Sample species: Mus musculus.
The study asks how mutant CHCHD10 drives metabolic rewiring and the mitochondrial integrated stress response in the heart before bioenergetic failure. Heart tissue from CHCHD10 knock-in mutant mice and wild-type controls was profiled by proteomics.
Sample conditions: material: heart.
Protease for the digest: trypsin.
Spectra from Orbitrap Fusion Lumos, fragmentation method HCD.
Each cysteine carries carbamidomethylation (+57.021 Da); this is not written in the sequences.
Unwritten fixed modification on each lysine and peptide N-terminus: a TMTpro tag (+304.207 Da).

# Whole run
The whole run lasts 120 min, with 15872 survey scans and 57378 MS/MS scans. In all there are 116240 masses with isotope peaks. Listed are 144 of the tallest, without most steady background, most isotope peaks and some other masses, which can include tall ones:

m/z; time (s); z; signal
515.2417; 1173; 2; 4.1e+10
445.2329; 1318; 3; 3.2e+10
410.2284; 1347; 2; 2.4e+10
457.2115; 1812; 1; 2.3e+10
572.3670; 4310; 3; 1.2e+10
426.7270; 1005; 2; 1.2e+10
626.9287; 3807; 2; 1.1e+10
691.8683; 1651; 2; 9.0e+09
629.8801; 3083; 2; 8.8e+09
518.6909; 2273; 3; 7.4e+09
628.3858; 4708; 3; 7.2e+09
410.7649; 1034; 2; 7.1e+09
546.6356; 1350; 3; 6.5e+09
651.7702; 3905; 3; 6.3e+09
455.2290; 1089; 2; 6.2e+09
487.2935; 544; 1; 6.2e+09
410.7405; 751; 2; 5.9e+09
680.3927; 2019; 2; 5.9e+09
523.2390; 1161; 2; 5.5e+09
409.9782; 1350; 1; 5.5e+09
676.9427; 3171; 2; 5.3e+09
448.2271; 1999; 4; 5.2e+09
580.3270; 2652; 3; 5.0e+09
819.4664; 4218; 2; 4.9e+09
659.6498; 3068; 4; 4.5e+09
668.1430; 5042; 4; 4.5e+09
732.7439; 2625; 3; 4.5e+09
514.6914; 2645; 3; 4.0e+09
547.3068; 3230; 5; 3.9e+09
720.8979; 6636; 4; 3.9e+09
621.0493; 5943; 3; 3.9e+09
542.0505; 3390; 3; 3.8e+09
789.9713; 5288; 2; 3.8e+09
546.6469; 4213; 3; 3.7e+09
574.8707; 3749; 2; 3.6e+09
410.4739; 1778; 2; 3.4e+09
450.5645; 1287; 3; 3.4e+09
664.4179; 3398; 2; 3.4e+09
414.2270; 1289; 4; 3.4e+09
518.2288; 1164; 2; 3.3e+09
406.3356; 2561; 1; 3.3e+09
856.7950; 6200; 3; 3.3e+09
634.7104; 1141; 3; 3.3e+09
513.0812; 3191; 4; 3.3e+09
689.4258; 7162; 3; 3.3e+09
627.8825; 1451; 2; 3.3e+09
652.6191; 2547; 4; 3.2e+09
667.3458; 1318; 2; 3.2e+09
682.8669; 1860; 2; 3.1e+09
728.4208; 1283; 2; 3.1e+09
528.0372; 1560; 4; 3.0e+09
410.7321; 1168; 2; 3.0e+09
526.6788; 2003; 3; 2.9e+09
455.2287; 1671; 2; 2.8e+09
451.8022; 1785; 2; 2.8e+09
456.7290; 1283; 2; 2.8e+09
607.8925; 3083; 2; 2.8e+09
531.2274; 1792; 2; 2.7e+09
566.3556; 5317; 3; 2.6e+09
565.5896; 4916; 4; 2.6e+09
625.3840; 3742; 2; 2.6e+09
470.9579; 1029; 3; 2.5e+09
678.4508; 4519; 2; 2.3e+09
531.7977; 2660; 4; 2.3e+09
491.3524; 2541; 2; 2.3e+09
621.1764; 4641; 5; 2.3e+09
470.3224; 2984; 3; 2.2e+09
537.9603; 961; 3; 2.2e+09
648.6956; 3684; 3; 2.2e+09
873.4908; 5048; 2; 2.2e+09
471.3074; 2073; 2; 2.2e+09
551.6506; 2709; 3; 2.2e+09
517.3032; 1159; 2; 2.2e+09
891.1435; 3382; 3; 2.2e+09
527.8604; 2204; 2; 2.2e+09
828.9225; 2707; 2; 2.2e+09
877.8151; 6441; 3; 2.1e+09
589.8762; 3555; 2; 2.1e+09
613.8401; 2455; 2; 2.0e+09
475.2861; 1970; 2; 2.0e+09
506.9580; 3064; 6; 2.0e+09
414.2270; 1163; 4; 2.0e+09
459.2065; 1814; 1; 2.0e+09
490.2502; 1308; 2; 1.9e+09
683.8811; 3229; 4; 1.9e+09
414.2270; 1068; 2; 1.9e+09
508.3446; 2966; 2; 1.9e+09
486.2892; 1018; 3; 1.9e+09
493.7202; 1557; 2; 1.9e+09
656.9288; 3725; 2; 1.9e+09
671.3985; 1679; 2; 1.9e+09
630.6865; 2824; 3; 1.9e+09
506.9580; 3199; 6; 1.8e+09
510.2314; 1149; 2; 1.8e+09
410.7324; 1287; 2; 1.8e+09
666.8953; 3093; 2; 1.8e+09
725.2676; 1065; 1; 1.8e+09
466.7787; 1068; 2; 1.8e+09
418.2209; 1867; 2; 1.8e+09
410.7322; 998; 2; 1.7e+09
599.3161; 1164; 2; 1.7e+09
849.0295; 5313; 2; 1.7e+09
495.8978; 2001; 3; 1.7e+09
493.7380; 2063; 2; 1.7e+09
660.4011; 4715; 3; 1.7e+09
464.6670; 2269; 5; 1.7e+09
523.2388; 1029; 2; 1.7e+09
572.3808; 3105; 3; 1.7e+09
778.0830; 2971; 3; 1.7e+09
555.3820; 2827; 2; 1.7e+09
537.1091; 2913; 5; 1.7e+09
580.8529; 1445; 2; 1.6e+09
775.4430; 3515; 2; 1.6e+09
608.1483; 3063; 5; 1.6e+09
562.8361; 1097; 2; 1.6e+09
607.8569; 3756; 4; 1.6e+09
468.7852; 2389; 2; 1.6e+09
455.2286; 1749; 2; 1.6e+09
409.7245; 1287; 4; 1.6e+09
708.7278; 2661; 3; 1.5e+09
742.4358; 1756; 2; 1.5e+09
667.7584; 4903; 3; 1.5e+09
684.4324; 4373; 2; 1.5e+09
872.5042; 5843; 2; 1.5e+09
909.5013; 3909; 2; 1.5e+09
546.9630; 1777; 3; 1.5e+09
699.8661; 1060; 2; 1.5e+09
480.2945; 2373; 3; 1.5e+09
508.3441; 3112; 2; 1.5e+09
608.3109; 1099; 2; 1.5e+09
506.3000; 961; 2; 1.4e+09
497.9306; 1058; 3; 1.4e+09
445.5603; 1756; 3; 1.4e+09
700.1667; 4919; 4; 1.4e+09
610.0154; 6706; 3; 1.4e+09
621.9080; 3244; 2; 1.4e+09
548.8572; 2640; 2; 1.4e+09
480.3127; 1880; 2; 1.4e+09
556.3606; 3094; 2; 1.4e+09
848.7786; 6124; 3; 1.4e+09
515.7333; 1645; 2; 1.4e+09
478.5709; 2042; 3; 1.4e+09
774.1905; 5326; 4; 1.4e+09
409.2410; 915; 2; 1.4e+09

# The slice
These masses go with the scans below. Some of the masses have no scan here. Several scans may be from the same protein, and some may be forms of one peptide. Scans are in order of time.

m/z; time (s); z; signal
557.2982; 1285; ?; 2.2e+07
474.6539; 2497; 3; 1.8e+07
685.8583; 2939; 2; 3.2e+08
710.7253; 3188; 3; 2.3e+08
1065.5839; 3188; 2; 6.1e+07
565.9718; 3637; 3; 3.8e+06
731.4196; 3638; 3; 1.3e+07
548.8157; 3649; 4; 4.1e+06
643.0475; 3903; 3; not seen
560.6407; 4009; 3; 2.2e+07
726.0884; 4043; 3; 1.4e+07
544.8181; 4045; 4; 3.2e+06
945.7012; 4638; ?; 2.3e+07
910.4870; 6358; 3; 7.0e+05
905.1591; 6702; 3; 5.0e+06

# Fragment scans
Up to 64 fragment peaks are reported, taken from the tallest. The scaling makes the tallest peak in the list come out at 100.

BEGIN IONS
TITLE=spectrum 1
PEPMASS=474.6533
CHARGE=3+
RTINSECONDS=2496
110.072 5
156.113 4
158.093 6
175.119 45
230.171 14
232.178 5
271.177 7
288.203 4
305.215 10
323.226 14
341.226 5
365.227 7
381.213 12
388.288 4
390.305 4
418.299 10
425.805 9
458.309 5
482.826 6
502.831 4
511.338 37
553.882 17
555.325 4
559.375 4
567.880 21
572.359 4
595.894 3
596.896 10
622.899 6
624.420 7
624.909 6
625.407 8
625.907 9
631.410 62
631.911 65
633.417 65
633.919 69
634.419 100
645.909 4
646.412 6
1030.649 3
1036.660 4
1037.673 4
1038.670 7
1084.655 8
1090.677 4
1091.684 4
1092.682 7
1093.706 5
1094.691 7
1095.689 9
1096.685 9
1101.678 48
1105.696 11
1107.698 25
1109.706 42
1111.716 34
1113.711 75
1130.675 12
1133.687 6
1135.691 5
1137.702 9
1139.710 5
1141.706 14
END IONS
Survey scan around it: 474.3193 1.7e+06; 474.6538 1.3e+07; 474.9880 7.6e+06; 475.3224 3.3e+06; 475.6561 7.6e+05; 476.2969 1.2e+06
Peak identities: {"y1": 175.119, "y2": 288.203, "y4": 458.309, "y6++": 502.831, "b1": 418.299, "b2++": 425.805, "b3++": 482.826, "b4++": 511.338, "b5++": 567.880, "b6++": 624.420, "y1-NH3": 158.093, "y2-NH3": 271.177, "y5-NH3": 555.325, "a1": 390.305, "cleaved tag": 305.215}
Best match: IKNGILR
Reliability: secure

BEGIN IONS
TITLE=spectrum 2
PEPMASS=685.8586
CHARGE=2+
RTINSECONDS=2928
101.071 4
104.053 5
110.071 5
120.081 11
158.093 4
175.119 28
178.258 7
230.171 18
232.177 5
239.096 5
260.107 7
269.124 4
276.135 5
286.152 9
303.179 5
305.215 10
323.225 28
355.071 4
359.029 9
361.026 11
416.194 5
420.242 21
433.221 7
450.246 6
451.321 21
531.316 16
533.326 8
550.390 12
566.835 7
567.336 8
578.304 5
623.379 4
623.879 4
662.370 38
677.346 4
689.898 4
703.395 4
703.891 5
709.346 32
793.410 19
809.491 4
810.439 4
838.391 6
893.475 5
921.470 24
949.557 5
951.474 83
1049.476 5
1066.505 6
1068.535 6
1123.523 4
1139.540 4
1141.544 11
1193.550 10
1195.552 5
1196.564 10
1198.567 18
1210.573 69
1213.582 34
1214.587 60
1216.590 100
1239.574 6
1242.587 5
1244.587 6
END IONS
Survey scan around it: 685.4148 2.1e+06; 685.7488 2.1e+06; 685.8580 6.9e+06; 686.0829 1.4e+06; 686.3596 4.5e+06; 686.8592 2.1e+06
Peak identities: {"y1": 175.119, "y2": 303.179, "y3": 450.246, "y4": 578.304, "y5": 709.346, "y6": 838.391, "y7": 951.474, "b1": 420.242, "b2": 533.326, "b3": 662.370, "b4": 793.410, "b5": 921.470, "b6": 1068.535, "y1-NH3": 158.093, "y2-NH3": 286.152, "y3-NH3": 433.221, "a5": 893.475, "parent-NH3++": 677.346, "immonium Q": 101.071, "immonium M": 104.053, "immonium F": 120.081, "cleaved tag": 305.215}
Best match: DLEMQFQR
Reliability: secure

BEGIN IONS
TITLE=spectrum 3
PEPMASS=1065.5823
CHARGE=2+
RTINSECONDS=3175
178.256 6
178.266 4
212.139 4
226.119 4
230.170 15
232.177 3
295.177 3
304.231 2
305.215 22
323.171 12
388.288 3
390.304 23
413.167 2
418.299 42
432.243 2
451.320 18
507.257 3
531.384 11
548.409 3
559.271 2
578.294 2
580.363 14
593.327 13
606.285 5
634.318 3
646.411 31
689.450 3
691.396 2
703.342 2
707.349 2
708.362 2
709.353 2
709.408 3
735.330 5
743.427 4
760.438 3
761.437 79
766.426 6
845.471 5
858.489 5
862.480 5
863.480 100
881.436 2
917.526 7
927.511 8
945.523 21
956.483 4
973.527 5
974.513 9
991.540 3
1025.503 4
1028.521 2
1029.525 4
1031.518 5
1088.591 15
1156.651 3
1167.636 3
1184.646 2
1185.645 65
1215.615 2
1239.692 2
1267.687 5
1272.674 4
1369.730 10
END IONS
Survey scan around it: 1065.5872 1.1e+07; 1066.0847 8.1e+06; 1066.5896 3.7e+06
Peak identities: {"y1": 451.320, "y2": 580.363, "y3": 709.408, "y4": 766.426, "y5": 863.480, "y6": 991.540, "y7": 1088.591, "y8": 1185.645, "y8++": 593.327, "y9": 1272.674, "y10": 1369.730, "b1": 418.299, "b2": 531.384, "b3": 646.411, "b4": 761.437, "b5": 858.489, "b6": 945.523, "b9": 1267.687, "y3-H2O": 691.396, "y5-H2O": 845.471, "y6-H2O": 973.527, "y6-NH3": 974.513, "y8-H2O": 1167.636, "b4-H2O": 743.427, "b6-H2O": 927.511, "a1": 390.304, "a6": 917.526, "a9": 1239.692, "internal PQ": 226.119, "internal PPQ": 323.171, "internal PGEE": 413.167, "internal PSPPQ": 507.257, "internal PPQPGE": 606.285, "cleaved tag": 305.215}
Best match: ILDDPSPPQPGEEK
Reliability: secure

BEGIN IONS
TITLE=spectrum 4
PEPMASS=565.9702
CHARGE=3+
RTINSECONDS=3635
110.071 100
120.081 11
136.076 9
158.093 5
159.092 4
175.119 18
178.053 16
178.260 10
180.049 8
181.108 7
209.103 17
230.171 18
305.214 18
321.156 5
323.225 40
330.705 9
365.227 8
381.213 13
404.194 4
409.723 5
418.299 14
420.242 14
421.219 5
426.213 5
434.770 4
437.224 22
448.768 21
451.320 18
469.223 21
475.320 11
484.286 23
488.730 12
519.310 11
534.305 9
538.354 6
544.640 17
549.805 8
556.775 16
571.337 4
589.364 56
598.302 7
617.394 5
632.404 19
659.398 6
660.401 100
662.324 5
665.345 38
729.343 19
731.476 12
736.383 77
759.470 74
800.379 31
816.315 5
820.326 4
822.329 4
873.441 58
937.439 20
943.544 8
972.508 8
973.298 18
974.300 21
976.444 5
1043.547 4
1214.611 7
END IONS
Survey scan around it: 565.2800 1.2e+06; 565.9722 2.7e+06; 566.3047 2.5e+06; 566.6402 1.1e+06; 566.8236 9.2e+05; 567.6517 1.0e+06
Peak identities: {"y1": 175.119, "y4": 598.302, "y5": 729.343, "y6": 800.379, "y7": 937.439, "y7++": 469.223, "b1": 418.299, "b2": 475.320, "b3": 589.364, "b4": 660.401, "b5": 759.470, "b6++": 448.768, "b7++": 484.286, "b8++": 549.805, "y1-NH3": 158.093, "y2-NH3": 321.156, "y3-CH4SO": 421.219, "y4-CH4SO": 534.305, "y5-CH4SO": 665.345, "y6-CH4SO": 736.383, "y7-CH4SO": 873.441, "y7-CH4SO++": 437.224, "y8-CH4SO": 972.508, "y9-CH4SO": 1043.547, "y11-CH4SO": 1214.611, "a4": 632.404, "a5": 731.476, "parent-CH4SO+++": 544.640, "internal HA-CO": 181.108, "internal HA": 209.103, "immonium H": 110.071, "immonium Y": 136.076, "cleaved tag": 305.214}
Best match: LGNAVHAMIM[Oxidation]YR
Reliability: secure

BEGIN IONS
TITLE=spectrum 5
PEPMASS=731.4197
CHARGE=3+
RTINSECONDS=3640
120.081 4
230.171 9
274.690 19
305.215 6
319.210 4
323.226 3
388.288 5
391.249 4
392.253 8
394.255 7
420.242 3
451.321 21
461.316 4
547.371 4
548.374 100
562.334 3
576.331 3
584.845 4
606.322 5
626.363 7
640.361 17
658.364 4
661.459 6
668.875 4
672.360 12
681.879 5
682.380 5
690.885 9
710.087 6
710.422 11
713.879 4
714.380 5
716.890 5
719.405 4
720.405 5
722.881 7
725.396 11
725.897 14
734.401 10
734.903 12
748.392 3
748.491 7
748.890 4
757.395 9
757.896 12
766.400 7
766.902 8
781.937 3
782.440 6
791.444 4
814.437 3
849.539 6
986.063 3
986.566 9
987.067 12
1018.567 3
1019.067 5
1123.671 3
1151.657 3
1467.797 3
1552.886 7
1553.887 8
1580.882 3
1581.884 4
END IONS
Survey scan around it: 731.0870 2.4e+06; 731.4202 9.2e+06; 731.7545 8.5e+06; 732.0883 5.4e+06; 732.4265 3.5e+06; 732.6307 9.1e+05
Peak identities: {"y1": 451.321, "y2": 548.374, "y2++": 274.690, "y3": 661.459, "y4": 748.491, "y5": 849.539, "b1": 461.316, "b8++": 672.360, "b9++": 722.881, "b10++": 766.400, "b7-CH4SO": 1151.657, "b9-H2O++": 713.879, "b10-CH4SO": 1467.797, "b10-H2O++": 757.395, "b11-CH4SO": 1580.882, "parent-CH4SO+++": 710.087, "immonium F": 120.081, "cleaved tag": 305.215, "parent-CH4SO+++ isotope": 710.422, "b9-H2O++ isotope": 714.380, "b10-H2O++ isotope": 757.896, "b10++ isotope": 766.902, "b11-CH4SO isotope": 1581.884}
Best match: RPM[Oxidation]LYSFQTSLPK
Reliability: secure

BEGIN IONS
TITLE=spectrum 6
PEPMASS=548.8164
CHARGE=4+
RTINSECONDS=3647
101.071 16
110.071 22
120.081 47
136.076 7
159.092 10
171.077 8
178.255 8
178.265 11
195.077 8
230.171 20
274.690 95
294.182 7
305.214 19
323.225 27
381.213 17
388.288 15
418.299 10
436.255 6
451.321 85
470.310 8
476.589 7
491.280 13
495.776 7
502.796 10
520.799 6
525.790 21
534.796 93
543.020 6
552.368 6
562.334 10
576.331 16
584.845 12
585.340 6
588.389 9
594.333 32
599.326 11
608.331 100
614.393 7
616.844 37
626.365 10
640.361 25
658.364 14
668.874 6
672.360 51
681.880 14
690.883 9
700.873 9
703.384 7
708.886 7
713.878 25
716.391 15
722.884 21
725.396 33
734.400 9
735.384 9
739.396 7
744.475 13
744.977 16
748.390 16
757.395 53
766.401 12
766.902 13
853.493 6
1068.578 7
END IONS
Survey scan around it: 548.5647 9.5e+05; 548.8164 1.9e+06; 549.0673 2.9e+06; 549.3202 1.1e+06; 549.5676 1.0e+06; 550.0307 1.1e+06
Same neutral mass as scan 5, in a different charge state and at about the same time. Shared peaks include that scan's b8++, b9++, b10++, y1 and y2++.
Peak identities: {"y1": 451.321, "y2++": 274.690, "b5++": 491.280, "b6": 1068.578, "b6++": 534.796, "b7++": 608.331, "b8++": 672.360, "b9++": 722.884, "b10++": 766.401, "b6-H2O++": 525.790, "b7-H2O++": 599.326, "b9-H2O++": 713.878, "b10-H2O++": 757.395, "immonium Q": 101.071, "immonium F": 120.081, "immonium Y": 136.076, "cleaved tag": 305.214, "b10++ isotope": 766.902}
Best match: RPM[Oxidation]LYSFQTSLPK
Reliability: secure

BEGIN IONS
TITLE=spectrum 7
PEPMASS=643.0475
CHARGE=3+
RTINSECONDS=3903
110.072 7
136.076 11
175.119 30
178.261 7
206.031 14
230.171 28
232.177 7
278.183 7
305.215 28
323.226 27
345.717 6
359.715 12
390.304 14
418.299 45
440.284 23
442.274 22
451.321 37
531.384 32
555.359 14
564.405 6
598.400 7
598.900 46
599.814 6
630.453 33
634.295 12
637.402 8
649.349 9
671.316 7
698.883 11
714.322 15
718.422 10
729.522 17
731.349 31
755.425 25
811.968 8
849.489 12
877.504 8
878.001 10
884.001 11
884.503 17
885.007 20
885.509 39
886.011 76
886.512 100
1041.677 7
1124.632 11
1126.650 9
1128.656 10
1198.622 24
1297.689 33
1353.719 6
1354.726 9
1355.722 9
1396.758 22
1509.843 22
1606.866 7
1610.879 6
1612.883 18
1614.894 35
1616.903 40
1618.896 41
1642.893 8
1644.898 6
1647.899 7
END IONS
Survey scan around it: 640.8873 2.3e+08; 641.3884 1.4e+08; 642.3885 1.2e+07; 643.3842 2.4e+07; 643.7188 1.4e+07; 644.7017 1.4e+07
Peak identities: none made
Best match: none found

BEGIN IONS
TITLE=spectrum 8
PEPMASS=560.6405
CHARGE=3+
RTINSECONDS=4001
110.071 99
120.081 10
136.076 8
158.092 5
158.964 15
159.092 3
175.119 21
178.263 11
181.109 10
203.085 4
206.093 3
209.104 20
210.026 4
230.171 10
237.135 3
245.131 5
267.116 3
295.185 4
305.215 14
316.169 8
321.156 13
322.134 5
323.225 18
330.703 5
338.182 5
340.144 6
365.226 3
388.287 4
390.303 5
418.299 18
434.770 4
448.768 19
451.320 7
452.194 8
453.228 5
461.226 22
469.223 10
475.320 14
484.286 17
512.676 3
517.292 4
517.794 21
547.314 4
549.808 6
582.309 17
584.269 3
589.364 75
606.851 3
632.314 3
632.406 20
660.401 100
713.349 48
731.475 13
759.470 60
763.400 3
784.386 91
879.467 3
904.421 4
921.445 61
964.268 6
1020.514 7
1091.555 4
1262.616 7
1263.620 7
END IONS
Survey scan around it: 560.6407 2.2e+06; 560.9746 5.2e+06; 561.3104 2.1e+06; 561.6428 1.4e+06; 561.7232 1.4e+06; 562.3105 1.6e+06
Compared with scan 4, the neutral mass is about 15.99 Da lighter. The peaks in common include that scan's b2, b3, b4, b5, b6++, b7++, b8++ and y1. Shifted by that mass, divided by the ion's charge: scan 4's y4 to 582.309, y5 to 713.349, y6 to 784.386, y7 to 921.445, y7++ to 461.226.
Peak identities: {"y1": 175.119, "y2": 338.182, "y3": 469.223, "y4": 582.309, "y5": 713.349, "y6": 784.386, "y7": 921.445, "y7++": 461.226, "y8": 1020.514, "y9": 1091.555, "y11": 1262.616, "b1": 418.299, "b2": 475.320, "b3": 589.364, "b4": 660.401, "b5": 759.470, "b6++": 448.768, "b7++": 484.286, "b8++": 549.808, "y1-NH3": 158.092, "y2-NH3": 321.156, "y3-NH3": 452.194, "y7-NH3": 904.421, "a1": 390.303, "a4": 632.406, "a5": 731.475, "internal HA-CO": 181.109, "internal AM": 203.085, "internal HA": 209.104, "internal VH": 237.135, "internal MI": 245.131, "internal AMI": 316.169, "internal HAM": 340.144, "internal HAMI": 453.228, "immonium H": 110.071, "immonium Y": 136.076, "cleaved tag": 305.215, "y11 isotope": 1263.620}
Best match: LGNAVHAMIMYR
Reliability: secure

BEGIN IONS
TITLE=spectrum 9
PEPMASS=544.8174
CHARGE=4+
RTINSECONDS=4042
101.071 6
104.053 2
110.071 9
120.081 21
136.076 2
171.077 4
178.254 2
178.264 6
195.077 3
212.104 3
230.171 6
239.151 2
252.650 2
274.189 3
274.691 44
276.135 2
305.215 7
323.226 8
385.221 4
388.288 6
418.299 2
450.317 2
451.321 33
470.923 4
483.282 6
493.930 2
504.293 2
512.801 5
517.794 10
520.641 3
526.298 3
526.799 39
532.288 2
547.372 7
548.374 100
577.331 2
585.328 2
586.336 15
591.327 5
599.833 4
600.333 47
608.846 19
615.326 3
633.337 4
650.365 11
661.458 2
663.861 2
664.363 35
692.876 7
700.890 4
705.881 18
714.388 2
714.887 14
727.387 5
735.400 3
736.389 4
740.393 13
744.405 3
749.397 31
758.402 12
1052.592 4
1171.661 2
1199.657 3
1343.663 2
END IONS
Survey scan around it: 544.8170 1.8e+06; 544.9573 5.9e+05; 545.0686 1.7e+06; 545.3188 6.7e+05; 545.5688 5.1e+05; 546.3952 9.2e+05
Against scan 6, the neutral mass is about 16.00 Da lighter. Shared peaks include that scan's y1 and y2++. Shifted by that mass, divided by the ion's charge: scan 6's b5++ to 483.282, b6 to 1052.592, b6++ to 526.799, b7++ to 600.333, b8++ to 664.363.
Peak identities: {"y1": 451.321, "y2": 548.374, "y2++": 274.691, "y3": 661.458, "b5++": 483.282, "b6": 1052.592, "b6++": 526.799, "b7": 1199.657, "b7++": 600.333, "b8++": 664.363, "b9++": 714.887, "b10++": 758.402, "b6-H2O++": 517.794, "b7-H2O++": 591.327, "b9-H2O++": 705.881, "b10-H2O++": 749.397, "a7": 1171.661, "internal FQ": 276.135, "immonium Q": 101.071, "immonium M": 104.053, "immonium F": 120.081, "immonium Y": 136.076, "cleaved tag": 305.215}
Best match: RPMLYSFQTSLPK
Reliability: secure

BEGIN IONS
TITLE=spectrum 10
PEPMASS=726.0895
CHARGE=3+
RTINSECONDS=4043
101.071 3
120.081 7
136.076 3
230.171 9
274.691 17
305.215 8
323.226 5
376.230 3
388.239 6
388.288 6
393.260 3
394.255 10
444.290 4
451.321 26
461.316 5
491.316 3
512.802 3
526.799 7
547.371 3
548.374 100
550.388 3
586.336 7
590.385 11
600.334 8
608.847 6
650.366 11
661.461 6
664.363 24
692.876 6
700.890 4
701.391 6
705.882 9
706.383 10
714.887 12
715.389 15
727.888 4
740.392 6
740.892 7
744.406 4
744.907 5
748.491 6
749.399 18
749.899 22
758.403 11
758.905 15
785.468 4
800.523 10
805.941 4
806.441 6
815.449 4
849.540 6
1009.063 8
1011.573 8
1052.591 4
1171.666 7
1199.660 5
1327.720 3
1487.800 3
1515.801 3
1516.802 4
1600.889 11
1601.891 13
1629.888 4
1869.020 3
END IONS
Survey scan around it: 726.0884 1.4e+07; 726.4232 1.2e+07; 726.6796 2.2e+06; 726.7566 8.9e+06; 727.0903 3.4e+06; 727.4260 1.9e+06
Same neutral mass as scan 9, at another charge and at about the same time. Recurring here: scan 9's b7++, b8++, b9++, b10++, y1, y2, y2++ and y3.
Peak identities: {"y1": 451.321, "y2": 548.374, "y2++": 274.691, "y3": 661.461, "y4": 748.491, "y5": 849.540, "b1": 461.316, "b6": 1052.591, "b6++": 526.799, "b7": 1199.660, "b7++": 600.334, "b8": 1327.720, "b8++": 664.363, "b9++": 714.887, "b10": 1515.801, "b10++": 758.403, "y11-H2O": 1600.889, "b4-NH3": 785.468, "b9-H2O++": 705.882, "b10-H2O++": 749.399, "b11-H2O++": 805.941, "a7": 1171.666, "a10": 1487.800, "immonium Q": 101.071, "immonium F": 120.081, "immonium Y": 136.076, "cleaved tag": 305.215, "b9-H2O++ isotope": 706.383, "b9++ isotope": 715.389, "b10-H2O++ isotope": 749.899, "b10++ isotope": 758.905, "b11-H2O++ isotope": 806.441, "b10 isotope": 1516.802, "y11-H2O isotope": 1601.891}
Best match: RPMLYSFQTSLPK
Reliability: secure

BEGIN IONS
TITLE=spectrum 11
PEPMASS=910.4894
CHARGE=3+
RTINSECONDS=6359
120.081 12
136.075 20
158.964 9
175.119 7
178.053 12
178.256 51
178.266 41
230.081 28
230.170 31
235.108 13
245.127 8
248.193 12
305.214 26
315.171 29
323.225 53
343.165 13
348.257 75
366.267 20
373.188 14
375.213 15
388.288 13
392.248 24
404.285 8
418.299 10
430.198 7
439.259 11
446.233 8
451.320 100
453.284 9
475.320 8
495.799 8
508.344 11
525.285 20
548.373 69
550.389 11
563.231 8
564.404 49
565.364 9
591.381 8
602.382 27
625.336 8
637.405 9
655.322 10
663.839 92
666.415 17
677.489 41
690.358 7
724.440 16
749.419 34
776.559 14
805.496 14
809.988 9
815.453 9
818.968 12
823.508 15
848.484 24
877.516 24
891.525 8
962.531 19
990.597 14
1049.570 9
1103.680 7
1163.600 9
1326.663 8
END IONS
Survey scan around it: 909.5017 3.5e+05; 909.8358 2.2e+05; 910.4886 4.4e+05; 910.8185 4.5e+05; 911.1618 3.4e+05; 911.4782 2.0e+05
Peak identities: {"y1": 451.320, "y2": 564.404, "y3": 677.489, "y4": 776.559, "b1": 392.248, "b3": 602.382, "b4": 749.419, "b5": 848.484, "b6": 962.531, "b7": 1049.570, "b8": 1163.600, "b9": 1326.663, "immonium F": 120.081, "immonium Y": 136.075, "cleaved tag": 305.214}
Best match: SPLM[Oxidation]VNSNYYAMDFVLIK
Reliability: secure
Apparently also in the isolation window: LTFPGGLLIGCSPGFM[Oxidation]NVPK (3+), giving y2 548.373, b3 666.415, b6 877.516, b7 990.597, b8 1103.680

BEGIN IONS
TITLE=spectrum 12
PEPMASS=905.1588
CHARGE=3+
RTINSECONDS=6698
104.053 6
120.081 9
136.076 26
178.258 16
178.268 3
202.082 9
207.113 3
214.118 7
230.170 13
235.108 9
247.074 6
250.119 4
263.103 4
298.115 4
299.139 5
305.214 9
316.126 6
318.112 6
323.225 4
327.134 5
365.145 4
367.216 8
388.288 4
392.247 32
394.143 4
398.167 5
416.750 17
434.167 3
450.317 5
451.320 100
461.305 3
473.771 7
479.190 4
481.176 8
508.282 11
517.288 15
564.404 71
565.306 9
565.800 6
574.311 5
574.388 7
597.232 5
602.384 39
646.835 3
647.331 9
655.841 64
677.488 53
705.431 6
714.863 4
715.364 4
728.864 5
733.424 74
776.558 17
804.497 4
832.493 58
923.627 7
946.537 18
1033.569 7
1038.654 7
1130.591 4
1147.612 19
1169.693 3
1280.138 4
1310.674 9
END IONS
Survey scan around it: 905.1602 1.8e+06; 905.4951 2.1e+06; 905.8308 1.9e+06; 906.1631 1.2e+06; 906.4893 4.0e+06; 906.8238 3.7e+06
Relative to scan 11, this peptide measures about 15.99 Da lighter. Recurring here: that scan's b1, b3, y1, y2, y3 and y4. Shifted by that mass: scan 11's b4 to 733.424, b5 to 832.493, b6 to 946.537, b7 to 1033.569, b8 to 1147.612.
Peak identities: {"y1": 451.320, "y2": 564.404, "y3": 677.488, "y4": 776.558, "y5": 923.627, "y6": 1038.654, "y7": 1169.693, "b1": 392.247, "b3": 602.384, "b4": 733.424, "b5": 832.493, "b6": 946.537, "b7": 1033.569, "b8": 1147.612, "b9": 1310.674, "b8-NH3": 1130.591, "a2": 461.305, "a3": 574.388, "a4": 705.431, "a5": 804.497, "internal NS": 202.082, "internal YA-CO": 207.113, "internal VN": 214.118, "internal YA": 235.108, "internal MD": 247.074, "internal DF": 263.103, "internal NSN-H2O": 298.115, "internal YY-CO": 299.139, "internal NSN": 316.126, "internal AMD": 318.112, "internal YY": 327.134, "internal SNY": 365.145, "internal MDF": 394.143, "internal NSNY": 479.190, "internal YAMD": 481.176, "immonium M": 104.053, "immonium F": 120.081, "immonium Y": 136.076, "cleaved tag": 305.214}
Best match: SPLMVNSNYYAMDFVLIK
Reliability: secure

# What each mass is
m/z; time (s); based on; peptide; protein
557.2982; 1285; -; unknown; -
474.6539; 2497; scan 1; IKNGILR; Cpt1b
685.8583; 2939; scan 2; DLEMQFQR; Cpt1b
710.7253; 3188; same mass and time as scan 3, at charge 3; ILDDPSPPQPGEEK; Cpt1b
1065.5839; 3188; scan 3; ILDDPSPPQPGEEK; Cpt1b
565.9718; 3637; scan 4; LGNAVHAMIM[Oxidation]YR; Cpt1b
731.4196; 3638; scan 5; RPM[Oxidation]LYSFQTSLPK; Cpt1b
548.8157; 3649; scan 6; RPM[Oxidation]LYSFQTSLPK; Cpt1b
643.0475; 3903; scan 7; unknown; -
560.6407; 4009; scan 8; LGNAVHAMIMYR; Cpt1b
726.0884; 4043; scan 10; RPMLYSFQTSLPK; Cpt1b
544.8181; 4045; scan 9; RPMLYSFQTSLPK; Cpt1b
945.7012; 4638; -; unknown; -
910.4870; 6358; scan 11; SPLM[Oxidation]VNSNYYAMDFVLIK; Cpt1b
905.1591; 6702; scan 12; SPLMVNSNYYAMDFVLIK; Cpt1b

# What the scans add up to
- Scans 1, 2, 3, 4, 5, 6, 8, 9, 10, 11 and 12: 6 peptides of Carnitine O-palmitoyltransferase 1, muscle isoform (Cpt1b, Q924X2). These scans cover residues 46-52, 163-175, 248-265, 274-285 and 359-380 of its 772 residues.